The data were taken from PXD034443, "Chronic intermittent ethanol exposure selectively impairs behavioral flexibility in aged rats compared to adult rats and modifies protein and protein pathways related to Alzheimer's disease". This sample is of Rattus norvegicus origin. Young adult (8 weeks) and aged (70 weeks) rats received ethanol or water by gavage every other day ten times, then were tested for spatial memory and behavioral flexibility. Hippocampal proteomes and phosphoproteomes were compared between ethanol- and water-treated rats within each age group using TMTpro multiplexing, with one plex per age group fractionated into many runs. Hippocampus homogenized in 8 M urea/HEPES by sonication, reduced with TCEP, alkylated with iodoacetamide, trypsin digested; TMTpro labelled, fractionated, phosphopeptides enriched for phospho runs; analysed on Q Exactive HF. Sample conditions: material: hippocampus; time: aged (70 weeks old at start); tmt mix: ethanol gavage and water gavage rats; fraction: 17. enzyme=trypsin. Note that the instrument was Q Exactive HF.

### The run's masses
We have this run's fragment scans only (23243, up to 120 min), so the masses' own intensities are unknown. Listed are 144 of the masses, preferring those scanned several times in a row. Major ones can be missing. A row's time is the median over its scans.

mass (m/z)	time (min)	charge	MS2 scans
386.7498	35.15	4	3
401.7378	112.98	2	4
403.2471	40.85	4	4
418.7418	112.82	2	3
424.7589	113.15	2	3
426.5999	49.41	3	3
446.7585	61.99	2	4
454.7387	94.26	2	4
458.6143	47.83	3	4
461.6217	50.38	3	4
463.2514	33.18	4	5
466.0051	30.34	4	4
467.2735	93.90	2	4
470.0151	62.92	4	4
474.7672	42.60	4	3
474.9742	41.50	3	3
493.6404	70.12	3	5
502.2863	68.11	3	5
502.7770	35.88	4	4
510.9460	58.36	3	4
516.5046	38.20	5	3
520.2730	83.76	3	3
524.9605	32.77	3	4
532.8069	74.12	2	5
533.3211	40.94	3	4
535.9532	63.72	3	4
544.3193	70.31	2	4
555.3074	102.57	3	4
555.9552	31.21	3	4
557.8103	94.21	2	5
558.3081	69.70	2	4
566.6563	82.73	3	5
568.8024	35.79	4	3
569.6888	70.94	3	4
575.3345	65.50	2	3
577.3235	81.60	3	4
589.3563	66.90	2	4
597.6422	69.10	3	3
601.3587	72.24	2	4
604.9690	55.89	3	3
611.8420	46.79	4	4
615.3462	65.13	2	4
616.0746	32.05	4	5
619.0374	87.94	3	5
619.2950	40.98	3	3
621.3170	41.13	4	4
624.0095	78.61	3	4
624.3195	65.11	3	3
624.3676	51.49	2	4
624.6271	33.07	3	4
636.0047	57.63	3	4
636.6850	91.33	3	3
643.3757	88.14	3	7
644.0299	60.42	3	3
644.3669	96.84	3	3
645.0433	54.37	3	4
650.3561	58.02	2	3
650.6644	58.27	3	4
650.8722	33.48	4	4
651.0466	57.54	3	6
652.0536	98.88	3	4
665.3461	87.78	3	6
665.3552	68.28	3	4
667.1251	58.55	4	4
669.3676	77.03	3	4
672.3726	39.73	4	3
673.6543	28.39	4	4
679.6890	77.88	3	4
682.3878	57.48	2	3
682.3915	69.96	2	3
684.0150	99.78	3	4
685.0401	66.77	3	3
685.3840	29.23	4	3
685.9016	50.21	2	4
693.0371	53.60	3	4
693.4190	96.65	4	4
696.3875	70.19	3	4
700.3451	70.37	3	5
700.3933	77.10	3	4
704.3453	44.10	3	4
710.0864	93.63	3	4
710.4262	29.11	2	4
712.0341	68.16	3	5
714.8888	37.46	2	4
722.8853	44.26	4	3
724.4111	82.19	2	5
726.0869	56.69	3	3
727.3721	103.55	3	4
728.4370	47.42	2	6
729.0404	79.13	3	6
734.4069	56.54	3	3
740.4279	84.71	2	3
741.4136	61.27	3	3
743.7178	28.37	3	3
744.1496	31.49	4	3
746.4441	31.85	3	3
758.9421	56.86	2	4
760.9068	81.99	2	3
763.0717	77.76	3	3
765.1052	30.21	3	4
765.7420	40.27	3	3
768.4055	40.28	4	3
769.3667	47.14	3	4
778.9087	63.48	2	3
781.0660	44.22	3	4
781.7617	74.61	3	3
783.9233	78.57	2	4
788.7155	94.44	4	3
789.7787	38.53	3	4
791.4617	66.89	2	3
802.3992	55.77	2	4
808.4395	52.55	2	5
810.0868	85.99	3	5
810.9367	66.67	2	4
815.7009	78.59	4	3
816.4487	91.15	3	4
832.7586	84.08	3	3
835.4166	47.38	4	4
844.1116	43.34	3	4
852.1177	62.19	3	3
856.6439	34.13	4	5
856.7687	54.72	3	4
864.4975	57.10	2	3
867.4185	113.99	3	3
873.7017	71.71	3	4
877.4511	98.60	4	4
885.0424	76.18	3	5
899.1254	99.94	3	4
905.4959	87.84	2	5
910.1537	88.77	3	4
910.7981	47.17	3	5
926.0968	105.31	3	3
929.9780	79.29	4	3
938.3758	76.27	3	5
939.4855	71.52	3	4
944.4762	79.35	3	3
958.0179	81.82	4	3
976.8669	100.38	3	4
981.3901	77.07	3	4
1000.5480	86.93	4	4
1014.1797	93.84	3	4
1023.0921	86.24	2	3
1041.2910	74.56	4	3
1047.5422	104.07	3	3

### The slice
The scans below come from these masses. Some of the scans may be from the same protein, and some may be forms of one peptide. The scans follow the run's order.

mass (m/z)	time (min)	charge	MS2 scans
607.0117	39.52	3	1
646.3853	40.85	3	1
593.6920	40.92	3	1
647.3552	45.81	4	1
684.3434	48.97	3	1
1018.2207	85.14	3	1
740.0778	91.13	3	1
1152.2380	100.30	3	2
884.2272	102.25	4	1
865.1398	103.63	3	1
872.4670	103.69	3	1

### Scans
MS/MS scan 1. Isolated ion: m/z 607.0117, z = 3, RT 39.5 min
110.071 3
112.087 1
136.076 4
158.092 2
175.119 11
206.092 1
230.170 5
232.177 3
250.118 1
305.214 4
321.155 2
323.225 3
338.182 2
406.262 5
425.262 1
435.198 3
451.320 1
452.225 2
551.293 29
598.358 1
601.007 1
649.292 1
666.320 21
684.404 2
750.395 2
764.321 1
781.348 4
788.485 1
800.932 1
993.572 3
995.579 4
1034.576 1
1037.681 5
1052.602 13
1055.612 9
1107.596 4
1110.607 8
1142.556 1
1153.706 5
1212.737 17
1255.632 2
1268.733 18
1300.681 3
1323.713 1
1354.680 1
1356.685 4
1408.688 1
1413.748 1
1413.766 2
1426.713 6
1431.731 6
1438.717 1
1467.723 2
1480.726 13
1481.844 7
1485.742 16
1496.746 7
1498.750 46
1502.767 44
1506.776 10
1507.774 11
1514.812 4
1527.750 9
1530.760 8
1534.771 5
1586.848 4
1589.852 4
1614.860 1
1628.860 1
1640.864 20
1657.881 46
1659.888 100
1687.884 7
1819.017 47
Assignments: 112.09 (immonium R-NH3); 136.08 (immonium Y); 158.09 (y1-NH3); 175.12 (y1); 305.21 (whole tag); 321.16 (y2-NH3); 338.18 (y2); 406.26 (b1); 435.20 (y3-NH3); 452.23 (y3); 551.29 (y4); 601.01 (precursor-H2O^3); 649.29 (y5-NH3); 666.32 (y5); 684.40 (b7^2); 764.32 (y6-NH3); 781.35 (y6); 1153.71 (b5); 1268.73 (b6); 1300.68 (y8); 1413.77 (y9); 1481.84 (b8); 1819.02 (precursor)
Proposed peptide: (tmtpro)-TLSK(tmtpro)DDVNYR
Conf.: very high, 99%

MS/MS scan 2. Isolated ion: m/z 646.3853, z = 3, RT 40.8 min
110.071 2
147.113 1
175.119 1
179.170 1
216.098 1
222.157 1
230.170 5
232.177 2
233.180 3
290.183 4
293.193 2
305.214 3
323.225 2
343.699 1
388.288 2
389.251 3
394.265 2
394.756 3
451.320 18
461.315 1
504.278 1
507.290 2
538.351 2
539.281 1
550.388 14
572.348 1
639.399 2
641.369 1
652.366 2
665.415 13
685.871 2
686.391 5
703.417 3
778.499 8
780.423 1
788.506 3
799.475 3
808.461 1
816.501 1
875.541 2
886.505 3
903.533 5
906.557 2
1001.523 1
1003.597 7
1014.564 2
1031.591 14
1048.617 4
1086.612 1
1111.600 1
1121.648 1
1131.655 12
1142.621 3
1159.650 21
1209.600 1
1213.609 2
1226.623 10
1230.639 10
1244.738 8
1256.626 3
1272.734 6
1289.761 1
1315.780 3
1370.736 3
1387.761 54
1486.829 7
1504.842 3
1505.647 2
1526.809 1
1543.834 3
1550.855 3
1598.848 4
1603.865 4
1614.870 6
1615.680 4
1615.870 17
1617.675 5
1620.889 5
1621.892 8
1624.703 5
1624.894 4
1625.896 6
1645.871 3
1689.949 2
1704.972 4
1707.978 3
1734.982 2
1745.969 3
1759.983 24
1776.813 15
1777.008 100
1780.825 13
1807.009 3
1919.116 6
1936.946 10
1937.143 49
Assignments: 305.21 (whole tag); 343.70 (b3-NH3^2); 451.32 (y1); 461.32 (b1); 507.29 (b6-H2O^2); 550.39 (y2); 572.35 (b2-NH3); 665.42 (y3); 685.87 (b9-NH3^2); 686.39 (b3-NH3); 703.42 (b3); 778.50 (y4); 788.51 (a4); 799.48 (b4-NH3); 816.50 (b4); 875.54 (a5); 886.51 (b5-NH3); 903.53 (b5); 906.56 (y5); 1003.60 (a6); 1014.56 (b6-NH3); 1031.59 (b6); 1121.65 (y7); 1131.66 (a7); 1142.62 (b7-NH3); 1159.65 (b7); 1244.74 (a8); 1272.73 (b8); 1370.74 (b9-NH3); 1387.76 (b9); 1486.83 (b10); 1937.14 (precursor)
Proposed peptide: (tmtpro)-RQNLSQQLDVK(tmtpro)
Conf.: very high, 99%

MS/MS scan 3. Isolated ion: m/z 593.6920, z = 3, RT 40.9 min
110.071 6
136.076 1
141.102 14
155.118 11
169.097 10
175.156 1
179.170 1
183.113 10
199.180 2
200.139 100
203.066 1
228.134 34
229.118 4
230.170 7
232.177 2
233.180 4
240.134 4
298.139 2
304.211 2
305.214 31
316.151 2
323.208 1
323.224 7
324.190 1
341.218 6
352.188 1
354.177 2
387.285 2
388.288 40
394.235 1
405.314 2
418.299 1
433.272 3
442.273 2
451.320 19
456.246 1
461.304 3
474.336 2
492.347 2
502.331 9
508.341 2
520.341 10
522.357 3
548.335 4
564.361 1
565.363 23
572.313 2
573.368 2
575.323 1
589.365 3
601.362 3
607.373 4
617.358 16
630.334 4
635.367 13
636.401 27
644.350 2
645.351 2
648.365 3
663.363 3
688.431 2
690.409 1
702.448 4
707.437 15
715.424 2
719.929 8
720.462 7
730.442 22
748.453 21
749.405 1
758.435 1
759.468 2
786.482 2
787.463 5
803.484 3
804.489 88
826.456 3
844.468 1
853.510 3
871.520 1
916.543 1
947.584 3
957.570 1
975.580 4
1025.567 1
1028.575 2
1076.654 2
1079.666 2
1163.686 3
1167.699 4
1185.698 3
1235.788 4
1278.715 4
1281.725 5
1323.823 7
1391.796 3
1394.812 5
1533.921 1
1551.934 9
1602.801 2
Assignments: 141.10 (PA-CO internal); 169.10 (PA internal); 200.14 (a2); 203.07 (DS internal); 228.13 (b2); 229.12 (LD internal); 240.13 (PAA internal); 298.14 (LDS-H2O internal); 305.21 (whole tag); 316.15 (LDS internal); 323.21 (b3-H2O); 324.19 (b3-NH3); 341.22 (b3); 354.18 (PAAN internal); 394.24 (y5-NH3^2); 451.32 (y1); 456.25 (b4); 492.35 (SK(tmtpro)-CO internal); 502.33 (SK(tmtpro)-H2O internal); 520.34 (SK(tmtpro) internal); 548.34 (y2-NH3); 565.36 (y2); 617.36 (DSK(tmtpro)-H2O internal); 635.37 (DSK(tmtpro) internal); 636.40 (y3); 688.43 (SK(tmtpro)PA internal); 690.41 (y4-NH3); 707.44 (y4); 719.93 (y8^2); 748.45 (LDSK(tmtpro) internal); 787.46 (y5-NH3); 804.49 (y5); 947.58 (a6); 957.57 (b6-H2O); 975.58 (b6); 1323.82 (y7); 1533.92 (y9-H2O); 1551.93 (y9)
Proposed peptide: NILDSK(tmtpro)PAANK(tmtpro)
Conf.: very high, 99%

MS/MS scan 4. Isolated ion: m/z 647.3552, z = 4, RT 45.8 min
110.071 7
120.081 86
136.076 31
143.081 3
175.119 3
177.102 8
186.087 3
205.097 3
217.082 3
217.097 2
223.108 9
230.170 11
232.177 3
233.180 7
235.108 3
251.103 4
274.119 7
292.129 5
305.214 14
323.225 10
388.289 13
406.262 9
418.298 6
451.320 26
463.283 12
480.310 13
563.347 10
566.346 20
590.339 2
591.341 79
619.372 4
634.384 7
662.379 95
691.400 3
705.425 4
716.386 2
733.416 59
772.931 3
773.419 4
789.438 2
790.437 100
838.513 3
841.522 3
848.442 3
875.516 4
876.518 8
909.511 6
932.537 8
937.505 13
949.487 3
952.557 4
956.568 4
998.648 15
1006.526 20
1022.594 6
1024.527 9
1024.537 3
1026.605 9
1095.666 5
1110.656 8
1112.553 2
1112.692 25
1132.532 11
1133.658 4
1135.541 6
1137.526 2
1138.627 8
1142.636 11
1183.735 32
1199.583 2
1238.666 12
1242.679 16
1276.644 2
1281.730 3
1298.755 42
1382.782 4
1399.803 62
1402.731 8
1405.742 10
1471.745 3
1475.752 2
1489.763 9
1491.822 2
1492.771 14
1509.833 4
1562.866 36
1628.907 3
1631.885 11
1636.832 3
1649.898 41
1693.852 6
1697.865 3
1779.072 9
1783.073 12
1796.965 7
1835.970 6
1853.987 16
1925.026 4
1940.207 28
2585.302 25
Assignments: 120.08 (immonium F); 136.08 (immonium Y); 143.08 (AA internal); 177.10 (GF-CO internal); 186.09 (GQ internal); 205.10 (GF internal); 217.08 (TD internal); 217.10 (FS-H2O internal); 223.11 (SY-CO internal); 235.11 (FS internal); 251.10 (SY internal); 274.12 (GFS-H2O internal); 292.13 (GFS internal); 305.21 (whole tag); 406.26 (b1); 451.32 (y1); 463.28 (b2); 563.35 (a3); 566.35 (y2); 591.34 (b3); 634.38 (a4); 662.38 (b4); 691.40 (y7-H2O^2); 705.43 (a5); 716.39 (b5-NH3); 733.42 (b5); 772.93 (y8-H2O^2); 790.44 (b6); 909.51 (a7); 937.51 (b7); 998.65 (y3); 1006.53 (b8-H2O); 1024.54 (b8); 1095.67 (y4-NH3); 1112.69 (y4); 1183.74 (y5); 1281.73 (y6-NH3); 1298.76 (y6); 1382.78 (y7-NH3); 1399.80 (y7); 1562.87 (y8); 1631.89 (y9-H2O); 1649.90 (y9); 1796.97 (y10); 1835.97 (y11-H2O); 1853.99 (y11); 1925.03 (y12)
Proposed peptide: (tmtpro)-TGQAAGFSYTDANK(tmtpro)N(deam)K(tmtpro)
Conf.: very high, 99%

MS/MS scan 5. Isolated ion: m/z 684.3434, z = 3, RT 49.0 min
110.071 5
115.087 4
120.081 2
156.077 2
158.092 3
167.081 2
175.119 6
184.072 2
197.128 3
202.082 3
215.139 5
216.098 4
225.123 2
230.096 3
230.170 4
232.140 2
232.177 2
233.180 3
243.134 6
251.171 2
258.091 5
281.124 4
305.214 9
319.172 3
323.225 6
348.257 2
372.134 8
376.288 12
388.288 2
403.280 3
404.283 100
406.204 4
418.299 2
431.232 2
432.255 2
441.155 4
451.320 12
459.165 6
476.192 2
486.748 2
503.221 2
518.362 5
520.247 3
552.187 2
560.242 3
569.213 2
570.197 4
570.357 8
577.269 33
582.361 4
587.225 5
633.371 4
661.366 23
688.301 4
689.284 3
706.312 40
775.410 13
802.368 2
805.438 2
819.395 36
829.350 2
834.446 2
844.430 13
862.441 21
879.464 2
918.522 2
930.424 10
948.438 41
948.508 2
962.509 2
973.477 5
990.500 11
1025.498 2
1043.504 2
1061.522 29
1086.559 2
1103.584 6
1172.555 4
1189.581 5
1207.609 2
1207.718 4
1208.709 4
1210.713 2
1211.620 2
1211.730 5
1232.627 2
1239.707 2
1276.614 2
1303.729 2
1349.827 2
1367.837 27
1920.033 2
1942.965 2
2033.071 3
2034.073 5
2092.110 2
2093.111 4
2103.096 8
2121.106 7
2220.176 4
Assignments: 158.09 (y1-NH3); 175.12 (y1); 184.07 (NS-H2O internal); 202.08 (NS internal); 215.14 (LE-CO internal); 216.10 (SQ internal); 225.12 (LE-H2O internal); 230.10 (PC(cam)-CO internal); 232.14 (y2); 243.13 (LE internal); 258.09 (PC(cam) internal); 305.21 (whole tag); 319.17 (y3); 372.13 (PC(cam)N internal); 376.29 (a1); 404.28 (b1); 406.20 (y4); 459.17 (PC(cam)NS internal); 503.22 (y5-NH3); 520.25 (y5); 560.24 (y6-NH3); 577.27 (y6); 587.23 (PC(cam)NSQ internal); 633.37 (a3); 661.37 (b3); 688.30 (y7-H2O); 689.28 (y7-NH3); 706.31 (y7); 775.41 (b4); 802.37 (y8-NH3); 819.40 (y8); 834.45 (a5); 844.43 (b5-H2O); 862.44 (b5); 930.42 (y9-H2O); 948.44 (y9); 962.51 (a6); 973.48 (b6-NH3); 990.50 (b6); 1043.50 (y10-H2O); 1061.52 (y10); 1086.56 (b7-NH3); 1103.58 (b7); 1172.56 (y11-NH3); 1189.58 (y11); 1232.63 (b8); 1276.61 (y12)
Proposed peptide: (tmtpro)-VPC(cam)NSQLEIEGNSSGR
Conf.: very high, 99%

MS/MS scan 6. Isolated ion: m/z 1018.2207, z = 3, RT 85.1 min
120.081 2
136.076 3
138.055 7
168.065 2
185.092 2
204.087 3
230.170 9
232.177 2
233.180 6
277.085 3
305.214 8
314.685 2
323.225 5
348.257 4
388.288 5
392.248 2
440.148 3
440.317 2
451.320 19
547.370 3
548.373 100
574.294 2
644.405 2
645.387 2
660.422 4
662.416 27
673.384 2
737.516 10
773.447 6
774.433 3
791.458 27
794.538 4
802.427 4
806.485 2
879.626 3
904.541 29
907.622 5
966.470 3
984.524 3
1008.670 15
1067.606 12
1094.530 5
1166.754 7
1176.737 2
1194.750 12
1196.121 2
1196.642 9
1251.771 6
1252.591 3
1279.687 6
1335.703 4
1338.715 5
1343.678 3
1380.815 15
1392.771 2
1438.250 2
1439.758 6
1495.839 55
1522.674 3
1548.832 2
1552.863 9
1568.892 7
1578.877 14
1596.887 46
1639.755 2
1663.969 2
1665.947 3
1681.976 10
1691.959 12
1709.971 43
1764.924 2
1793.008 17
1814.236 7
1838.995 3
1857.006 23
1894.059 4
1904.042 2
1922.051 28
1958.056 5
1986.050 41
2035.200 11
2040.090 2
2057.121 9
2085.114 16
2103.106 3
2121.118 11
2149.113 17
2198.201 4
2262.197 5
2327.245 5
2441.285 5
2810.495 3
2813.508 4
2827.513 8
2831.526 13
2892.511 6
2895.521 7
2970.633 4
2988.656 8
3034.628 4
Assignments: 136.08 (immonium Y); 277.09 (M(ox)E internal); 305.21 (whole tag); 440.15 (M(ox)EY internal); 451.32 (y1); 548.37 (y2); 644.41 (y3-H2O); 645.39 (y3-NH3); 662.42 (y3); 737.52 (b1); 773.45 (y4-H2O); 774.43 (y4-NH3); 791.46 (y4); 794.54 (b2); 879.63 (a3); 904.54 (y5); 907.62 (b3); 984.52 (b12-H2O^2); 1008.67 (b4); 1067.61 (y6); 1166.75 (a5); 1176.74 (b5-H2O); 1194.75 (b5); 1196.12 (b15^2); 1196.64 (y7); 1251.77 (b6); 1279.69 (y8-CH4SO); 1343.68 (y8); 1380.82 (b7); 1392.77 (y9-CH4SO); 1495.84 (b8); 1568.89 (a9); 1578.88 (b9-H2O); 1596.89 (b9); 1681.98 (a10); 1691.96 (b10-H2O); 1709.97 (b10); 1793.01 (b11-CH4SO); 1839.00 (b11-H2O); 1857.01 (b11); 1922.05 (b12-CH4SO); 1958.06 (a12); 1986.05 (b12); 2085.11 (b13-CH4SO); 2121.12 (a13); 2149.11 (b13); 2198.20 (b14-CH4SO); 2262.20 (b14); 2327.25 (b15-CH4SO); 2441.29 (b16-CH4SO)
Proposed peptide: (tmtpro)-K(tmtpro)GITWGEDTLM(ox)EYLENPK(tmtpro)
Conf.: very high, 99%

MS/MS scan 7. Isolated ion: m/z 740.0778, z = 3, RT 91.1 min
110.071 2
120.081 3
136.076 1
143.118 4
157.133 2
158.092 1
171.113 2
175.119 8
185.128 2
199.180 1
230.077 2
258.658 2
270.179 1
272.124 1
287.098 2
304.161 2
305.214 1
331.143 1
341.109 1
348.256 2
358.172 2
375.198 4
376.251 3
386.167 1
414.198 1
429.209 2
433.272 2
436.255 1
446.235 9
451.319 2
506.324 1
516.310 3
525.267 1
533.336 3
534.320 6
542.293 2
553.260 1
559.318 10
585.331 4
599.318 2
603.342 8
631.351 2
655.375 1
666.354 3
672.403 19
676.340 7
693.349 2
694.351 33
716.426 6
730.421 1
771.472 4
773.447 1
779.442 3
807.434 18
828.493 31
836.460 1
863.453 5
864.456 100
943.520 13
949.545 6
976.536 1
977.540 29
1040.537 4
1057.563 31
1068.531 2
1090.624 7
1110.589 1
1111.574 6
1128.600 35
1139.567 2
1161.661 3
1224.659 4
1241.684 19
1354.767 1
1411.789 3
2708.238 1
Assignments: 143.12 (LG-CO internal); 157.13 (LA-CO internal); 158.09 (y1-NH3); 171.11 (LG internal); 175.12 (y1); 185.13 (LA internal); 230.08 (ND internal); 270.18 (GVL internal); 272.12 (DGV internal); 287.10 (NDG internal); 304.16 (y2); 305.21 (whole tag); 331.14 (C(cam)LG internal); 348.26 (a1); 358.17 (y3-NH3); 375.20 (y3); 376.25 (b1); 386.17 (NDGV internal); 414.20 (LAND internal); 429.21 (y4-NH3); 433.27 (b2); 446.24 (y4); 506.32 (a3); 516.31 (b3-H2O); 534.32 (b3); 542.29 (y5-NH3); 559.32 (y5); 655.38 (y6-NH3); 666.35 (a4); 672.40 (y6); 676.34 (b4-H2O); 694.35 (b4); 771.47 (y7); 779.44 (a5); 807.43 (b5); 828.49 (y8); 836.46 (a6); 864.46 (b6); 943.52 (y9); 949.55 (a7); 977.54 (b7); 1040.54 (y10-NH3); 1057.56 (y10); 1090.62 (b8); 1110.59 (y11-H2O); 1111.57 (y11-NH3); 1128.60 (y11); 1161.66 (b9); 1224.66 (y12-NH3); 1241.68 (y12); 1354.77 (y13); 1411.79 (y14)
Proposed peptide: (tmtpro)-AGTC(cam)LGILANDGVLLAAER
Conf.: very high, 99%

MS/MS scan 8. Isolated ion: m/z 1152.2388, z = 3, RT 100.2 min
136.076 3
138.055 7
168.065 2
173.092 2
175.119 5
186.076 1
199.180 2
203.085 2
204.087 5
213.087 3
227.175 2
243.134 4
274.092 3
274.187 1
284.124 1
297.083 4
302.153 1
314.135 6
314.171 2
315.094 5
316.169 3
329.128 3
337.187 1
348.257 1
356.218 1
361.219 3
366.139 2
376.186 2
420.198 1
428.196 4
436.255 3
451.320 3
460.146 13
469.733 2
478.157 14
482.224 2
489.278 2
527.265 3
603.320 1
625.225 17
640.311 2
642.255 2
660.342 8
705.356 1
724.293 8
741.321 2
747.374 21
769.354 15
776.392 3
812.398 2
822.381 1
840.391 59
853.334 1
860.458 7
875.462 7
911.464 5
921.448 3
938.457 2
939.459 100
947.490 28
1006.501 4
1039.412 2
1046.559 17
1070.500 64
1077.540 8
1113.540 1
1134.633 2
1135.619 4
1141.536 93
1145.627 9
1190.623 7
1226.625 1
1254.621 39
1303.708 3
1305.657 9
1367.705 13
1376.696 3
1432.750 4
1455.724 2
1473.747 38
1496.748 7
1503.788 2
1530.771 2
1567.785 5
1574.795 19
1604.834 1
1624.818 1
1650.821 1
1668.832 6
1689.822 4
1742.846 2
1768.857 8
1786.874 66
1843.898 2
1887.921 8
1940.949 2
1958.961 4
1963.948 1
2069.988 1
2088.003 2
Assignments: 173.09 (AT internal); 175.12 (y1); 199.18 (LL-CO internal); 203.09 (MA internal); 213.09 (PD internal); 227.18 (LL internal); 243.13 (LE internal); 274.19 (y2); 302.15 (AVM internal); 314.14 (TPD internal); 314.17 (LEA internal); 316.17 (MAL internal); 329.13 (PAC(cam) internal); 356.22 (LLE internal); 361.22 (y3); 428.20 (PAC(cam)V internal); 436.26 (b1); 482.22 (PDTPA internal); 489.28 (y4); 527.27 (PAC(cam)VV internal); 603.32 (y5); 640.31 (b3); 642.26 (PDTPAC(cam) internal); 660.34 (y6); 705.36 (b4-CH4SO); 747.37 (y7); 769.35 (b4); 776.39 (b5-CH4SO); 812.40 (a5); 822.38 (b5-H2O); 840.39 (b5); 860.46 (y8); 875.46 (b6-CH4SO); 911.46 (a6); 921.45 (b6-H2O); 939.46 (b6); 947.49 (y9); 1006.50 (b7-CH4SO); 1046.56 (y10); 1070.50 (b7); 1077.54 (b8-CH4SO); 1113.54 (a8); 1141.54 (b8); 1145.63 (y11); 1190.62 (b9-CH4SO); 1226.63 (a9); 1254.62 (b9); 1303.71 (b10-CH4SO); 1305.66 (y12); 1367.71 (b10); 1376.70 (y13); 1432.75 (b11-CH4SO); 1455.72 (y14-H2O); 1473.75 (y14); 1496.75 (b11); 1503.79 (b12-CH4SO); 1567.79 (b12); 1574.80 (y15); 1604.83 (b13-CH4SO); 1650.82 (b13-H2O); 1668.83 (b13); 1689.82 (y16); 1768.86 (y17-H2O); 1786.87 (y17); 1887.92 (y18); 1940.95 (y19-H2O); 1958.96 (y19); 1963.95 (b16-H2O); 2069.99 (y20-H2O); 2088.00 (y20)
Proposed peptide: (tmtpro)-MGM(ox)EAVMALLEATPDTPAC(cam)VVSLSGNQSVR
Conf.: very high, 98%

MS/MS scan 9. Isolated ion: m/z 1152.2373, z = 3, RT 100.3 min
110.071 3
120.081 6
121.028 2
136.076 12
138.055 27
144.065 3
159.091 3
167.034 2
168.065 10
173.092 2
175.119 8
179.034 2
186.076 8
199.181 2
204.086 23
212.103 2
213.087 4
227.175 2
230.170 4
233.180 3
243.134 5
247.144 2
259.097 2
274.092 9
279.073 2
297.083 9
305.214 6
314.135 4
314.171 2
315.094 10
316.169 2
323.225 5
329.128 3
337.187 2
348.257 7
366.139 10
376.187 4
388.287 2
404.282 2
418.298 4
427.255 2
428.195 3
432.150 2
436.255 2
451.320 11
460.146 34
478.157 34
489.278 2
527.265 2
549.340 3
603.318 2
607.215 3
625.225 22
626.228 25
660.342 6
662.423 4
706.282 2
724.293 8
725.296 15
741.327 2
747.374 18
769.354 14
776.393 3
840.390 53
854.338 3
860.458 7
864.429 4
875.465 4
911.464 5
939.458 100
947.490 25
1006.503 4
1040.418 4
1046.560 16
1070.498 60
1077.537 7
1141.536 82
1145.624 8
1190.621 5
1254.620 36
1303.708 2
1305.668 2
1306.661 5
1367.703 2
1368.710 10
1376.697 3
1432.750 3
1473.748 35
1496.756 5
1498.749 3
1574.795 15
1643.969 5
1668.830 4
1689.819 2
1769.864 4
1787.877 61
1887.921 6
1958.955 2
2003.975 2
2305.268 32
The same precursor as scan 8 and at about the same time. Shared peaks include that scan's y11, y12, y13, y14, y15, y16, y18 and y19.
Assignments: 173.09 (AT internal); 175.12 (y1); 199.18 (LL-CO internal); 213.09 (PD internal); 227.18 (LL internal); 243.13 (LE internal); 305.21 (whole tag); 314.14 (TPD internal); 314.17 (LEA internal); 316.17 (MAL internal); 329.13 (PAC(cam) internal); 427.26 (ALLE internal); 428.20 (PAC(cam)V internal); 436.26 (b1); 489.28 (y4); 527.27 (PAC(cam)VV internal); 603.32 (y5); 660.34 (y6); 747.37 (y7); 769.35 (b4); 776.39 (b5-CH4SO); 840.39 (b5); 860.46 (y8); 875.47 (b6-CH4SO); 911.46 (a6); 939.46 (b6); 947.49 (y9); 1006.50 (b7-CH4SO); 1046.56 (y10); 1070.50 (b7); 1077.54 (b8-CH4SO); 1141.54 (b8); 1145.62 (y11); 1190.62 (b9-CH4SO); 1254.62 (b9); 1303.71 (b10-CH4SO); 1305.67 (y12); 1367.70 (b10); 1376.70 (y13); 1432.75 (b11-CH4SO); 1473.75 (y14); 1496.76 (b11); 1574.80 (y15); 1668.83 (b13); 1689.82 (y16); 1887.92 (y18); 1958.96 (y19)
Proposed peptide: (tmtpro)-MGM(ox)EAVMALLEATPDTPAC(cam)VVSLSGNQSVR
Conf.: high, 90%
Alternatives: (tmtpro)-M(ox)GMEAVMALLEATPDTPAC(cam)VVSLSGNQSVR (very low, 5%)
The peaks do not settle the modification site.

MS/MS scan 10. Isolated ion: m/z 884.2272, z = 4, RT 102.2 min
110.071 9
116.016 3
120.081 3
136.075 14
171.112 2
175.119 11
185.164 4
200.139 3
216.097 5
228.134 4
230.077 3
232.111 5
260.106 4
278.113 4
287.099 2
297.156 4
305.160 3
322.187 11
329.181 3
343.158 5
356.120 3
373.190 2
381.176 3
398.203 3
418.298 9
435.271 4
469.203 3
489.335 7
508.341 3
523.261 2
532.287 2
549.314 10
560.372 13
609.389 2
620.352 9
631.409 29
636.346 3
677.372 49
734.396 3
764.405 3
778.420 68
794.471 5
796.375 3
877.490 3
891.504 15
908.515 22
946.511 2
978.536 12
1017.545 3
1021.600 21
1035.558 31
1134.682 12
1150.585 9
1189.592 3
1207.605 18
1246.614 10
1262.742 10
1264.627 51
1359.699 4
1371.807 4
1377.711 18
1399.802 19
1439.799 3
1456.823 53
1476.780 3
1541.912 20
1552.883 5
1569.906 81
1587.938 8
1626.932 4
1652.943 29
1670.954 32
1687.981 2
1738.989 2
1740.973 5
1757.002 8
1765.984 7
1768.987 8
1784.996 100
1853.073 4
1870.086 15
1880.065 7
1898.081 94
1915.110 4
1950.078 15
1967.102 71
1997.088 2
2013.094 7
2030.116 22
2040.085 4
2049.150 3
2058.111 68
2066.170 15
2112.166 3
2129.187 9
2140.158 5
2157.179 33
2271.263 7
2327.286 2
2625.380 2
Assignments: 110.07 (immonium H); 120.08 (immonium F); 136.08 (immonium Y); 171.11 (GI internal); 175.12 (y1); 200.14 (NL-CO internal); 216.10 (TN internal); 228.13 (NL internal); 230.08 (GGD internal); 232.11 (C(cam)V-CO internal); 260.11 (C(cam)V internal); 278.11 (YN internal); 287.10 (GGDG internal); 305.16 (y2-NH3); 322.19 (y2); 329.18 (ITN internal); 373.19 (LC(cam)V internal); 418.30 (b1); 435.27 (y3); 489.34 (b2); 532.29 (y4-NH3); 549.31 (y4); 560.37 (b3); 620.35 (y5); 631.41 (b4); 677.37 (y6); 778.42 (y7); 794.47 (b5); 891.50 (y8); 908.52 (b6); 978.54 (y9); 1017.55 (y10-H2O); 1021.60 (b7); 1035.56 (y10); 1134.68 (b8); 1150.59 (y11); 1189.59 (y12-H2O); 1207.61 (y12); 1246.61 (y13-H2O); 1262.74 (b9); 1264.63 (y13); 1359.70 (y14-H2O); 1371.81 (a10); 1377.71 (y14); 1399.80 (b10); 1439.80 (b11-NH3); 1456.82 (b11); 1476.78 (y15); 1541.91 (a12); 1552.88 (b12-NH3); 1569.91 (b12); 1652.94 (b13-H2O); 1670.95 (b13); 1757.00 (a14); 1785.00 (b14); 1870.09 (a15); 1880.07 (b15-H2O); 1898.08 (b15); 2030.12 (a16); 2040.09 (b16-H2O); 2058.11 (b16); 2129.19 (a17); 2140.16 (b17-NH3); 2157.18 (b17); 2327.29 (b19); 2625.38 (b23-H2O)
Proposed peptide: (tmtpro)-LAAAYNLLQHGITNLC(cam)VIGGDGSLTGANIFR
Conf.: very high, 99%

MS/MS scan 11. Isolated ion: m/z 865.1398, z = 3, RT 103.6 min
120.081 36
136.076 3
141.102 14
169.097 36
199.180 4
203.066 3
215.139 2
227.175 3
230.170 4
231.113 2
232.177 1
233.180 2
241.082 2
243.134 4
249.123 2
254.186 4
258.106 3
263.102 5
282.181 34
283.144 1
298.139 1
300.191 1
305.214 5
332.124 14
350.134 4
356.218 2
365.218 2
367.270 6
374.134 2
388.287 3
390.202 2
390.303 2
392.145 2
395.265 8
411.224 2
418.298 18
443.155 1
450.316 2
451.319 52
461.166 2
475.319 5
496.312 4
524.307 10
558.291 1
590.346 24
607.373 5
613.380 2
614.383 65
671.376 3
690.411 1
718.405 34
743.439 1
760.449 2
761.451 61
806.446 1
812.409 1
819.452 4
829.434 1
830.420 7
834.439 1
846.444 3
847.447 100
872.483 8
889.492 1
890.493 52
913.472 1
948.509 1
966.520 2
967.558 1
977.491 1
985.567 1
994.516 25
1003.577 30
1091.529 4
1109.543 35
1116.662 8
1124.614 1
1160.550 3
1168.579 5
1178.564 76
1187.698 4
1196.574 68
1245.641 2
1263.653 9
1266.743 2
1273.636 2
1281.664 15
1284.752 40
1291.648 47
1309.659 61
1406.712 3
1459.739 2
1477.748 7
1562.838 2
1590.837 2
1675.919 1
Assignments: 120.08 (immonium F); 136.08 (immonium Y); 141.10 (PA-CO internal); 169.10 (PA internal); 199.18 (LL-CO internal); 203.07 (DS internal); 215.14 (LE-CO internal); 227.18 (LL internal); 243.13 (LE internal); 258.11 (QE internal); 263.10 (FD internal); 282.18 (LPA internal); 305.21 (whole tag); 332.12 (FDS-H2O internal); 350.13 (FDS internal); 356.22 (LLE internal); 374.13 (EFD-H2O internal); 390.20 (LEF internal); 390.30 (a1); 392.15 (EFD internal); 395.27 (LPAL internal); 418.30 (b1); 451.32 (y1); 475.32 (b2); 524.31 (PALLE internal); 590.35 (b3); 614.38 (y2); 671.38 (PALLEF internal); 690.41 (y9-H2O^2); 718.41 (b4); 743.44 (y3-H2O); 761.45 (y3); 819.45 (a5); 829.43 (b5-H2O); 830.42 (b5-NH3); 847.45 (b5); 872.48 (y4-H2O); 890.49 (y4); 966.52 (a6); 977.49 (b6-NH3); 985.57 (y5-H2O); 994.52 (b6); 1003.58 (y5); 1091.53 (b7-H2O); 1109.54 (b7); 1116.66 (y6); 1168.58 (a8); 1178.56 (b8-H2O); 1187.70 (y7); 1196.57 (b8); 1266.74 (y8-H2O); 1281.66 (a9); 1284.75 (y8); 1291.65 (b9-H2O); 1309.66 (b9); 1406.71 (b10); 1459.74 (b11-H2O); 1477.75 (b11); 1562.84 (a12); 1590.84 (b12)
Proposed peptide: (tmtpro)-IGDQEFDSLPALLEFYK(tmtpro)
Conf.: very high, 99%

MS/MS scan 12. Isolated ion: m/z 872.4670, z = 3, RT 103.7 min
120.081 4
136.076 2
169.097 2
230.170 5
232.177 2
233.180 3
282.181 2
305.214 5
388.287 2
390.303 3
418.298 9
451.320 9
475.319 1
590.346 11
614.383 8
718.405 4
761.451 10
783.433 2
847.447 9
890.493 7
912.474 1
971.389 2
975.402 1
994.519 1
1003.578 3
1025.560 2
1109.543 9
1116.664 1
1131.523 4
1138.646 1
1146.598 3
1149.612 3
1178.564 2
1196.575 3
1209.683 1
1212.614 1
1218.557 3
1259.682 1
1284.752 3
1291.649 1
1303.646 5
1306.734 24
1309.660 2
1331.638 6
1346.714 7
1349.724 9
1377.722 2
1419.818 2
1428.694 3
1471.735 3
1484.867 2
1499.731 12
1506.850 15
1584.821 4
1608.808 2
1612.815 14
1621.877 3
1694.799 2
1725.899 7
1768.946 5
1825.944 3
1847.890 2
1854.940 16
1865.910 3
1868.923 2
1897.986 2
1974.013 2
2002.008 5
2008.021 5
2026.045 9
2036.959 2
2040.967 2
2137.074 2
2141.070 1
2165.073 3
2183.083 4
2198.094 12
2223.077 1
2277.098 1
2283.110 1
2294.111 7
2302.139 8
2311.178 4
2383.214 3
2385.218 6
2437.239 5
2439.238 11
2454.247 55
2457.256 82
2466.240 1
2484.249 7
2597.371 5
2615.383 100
Compared with scan 11, the neutral mass is about 21.98 Da heavier. Shared peaks include scan 11's b6, y1, y2, y3, y4, y5, y6 and y8. Shifted by that mass: that scan's b7 to 1131.52, b8 to 1218.56, b9 to 1331.64, b10 to 1428.69, b11 to 1499.73.
Assignments: 120.08 (immonium F); 136.08 (immonium Y); 282.18 (LPA internal); 305.21 (whole tag); 390.30 (a1); 418.30 (b1); 451.32 (y1); 475.32 (b2); 590.35 (b3); 614.38 (y2); 718.41 (b4); 761.45 (y3); 847.45 (b5); 890.49 (y4); 994.52 (b6); 1003.58 (y5); 1116.66 (y6); 1131.52 (b7); 1218.56 (b8); 1284.75 (y8); 1303.65 (a9); 1331.64 (b9); 1428.69 (b10); 1471.74 (a11); 1484.87 (y10); 1499.73 (b11); 1584.82 (a12); 1612.82 (b12); 1621.88 (y11); 1725.90 (b13); 1768.95 (y12); 1854.94 (b14); 1897.99 (y13); 1974.01 (a15); 2002.01 (b15); 2008.02 (y14-H2O); 2026.05 (y14); 2137.07 (a16); 2141.07 (y15); 2165.07 (b16); 2198.09 (y16); 2615.38 (precursor)
Proposed peptide: (tmtpro)-IGDQEFDSLPALLEFYK(tmtpro) plus a sodium ion in place of a proton (+21.982 Da), site not determined
Conf.: high, 90%

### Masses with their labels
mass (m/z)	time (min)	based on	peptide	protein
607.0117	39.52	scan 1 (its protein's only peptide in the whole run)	(tmtpro)-TLSK(tmtpro)DDVNYR	Ptdss1 (rests on one peptide)
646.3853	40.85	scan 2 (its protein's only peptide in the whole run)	(tmtpro)-RQNLSQQLDVK(tmtpro)	Atp2b4 (rests on one peptide)
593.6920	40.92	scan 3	NILDSK(tmtpro)PAANK(tmtpro)	Coro1c
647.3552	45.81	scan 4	(tmtpro)-TGQAAGFSYTDANK(tmtpro)N(deam)K(tmtpro)	Cycs
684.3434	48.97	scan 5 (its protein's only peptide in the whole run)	(tmtpro)-VPC(cam)NSQLEIEGNSSGR	RCG47910, isoform CRA_a (A6I0S5) (rests on one peptide)
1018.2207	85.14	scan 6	(tmtpro)-K(tmtpro)GITWGEDTLM(ox)EYLENPK(tmtpro)	Cycs
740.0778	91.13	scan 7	(tmtpro)-AGTC(cam)LGILANDGVLLAAER	Psma4
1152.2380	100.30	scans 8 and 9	(tmtpro)-MGM(ox)EAVMALLEATPDTPAC(cam)VVSLSGNQSVR	Pfkl
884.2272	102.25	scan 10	(tmtpro)-LAAAYNLLQHGITNLC(cam)VIGGDGSLTGANIFR	Pfkl
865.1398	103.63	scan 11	(tmtpro)-IGDQEFDSLPALLEFYK(tmtpro)	Crk
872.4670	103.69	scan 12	(tmtpro)-IGDQEFDSLPALLEFYK(tmtpro) with a sodium ion in place of a proton (+21.982 Da); the site is not settled	Crk

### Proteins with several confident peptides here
- Scans 4 and 6: 2 peptides of Cytochrome c, somatic (Cycs, P62898). These scans cover residues 41-73 of its 105 residues.
- Scans 8, 9 and 10: 2 peptides of ATP-dependent 6-phosphofructokinase, liver type (Pfkl, P30835). These scans cover residues 99-129 and 316-345 of its 780 residues.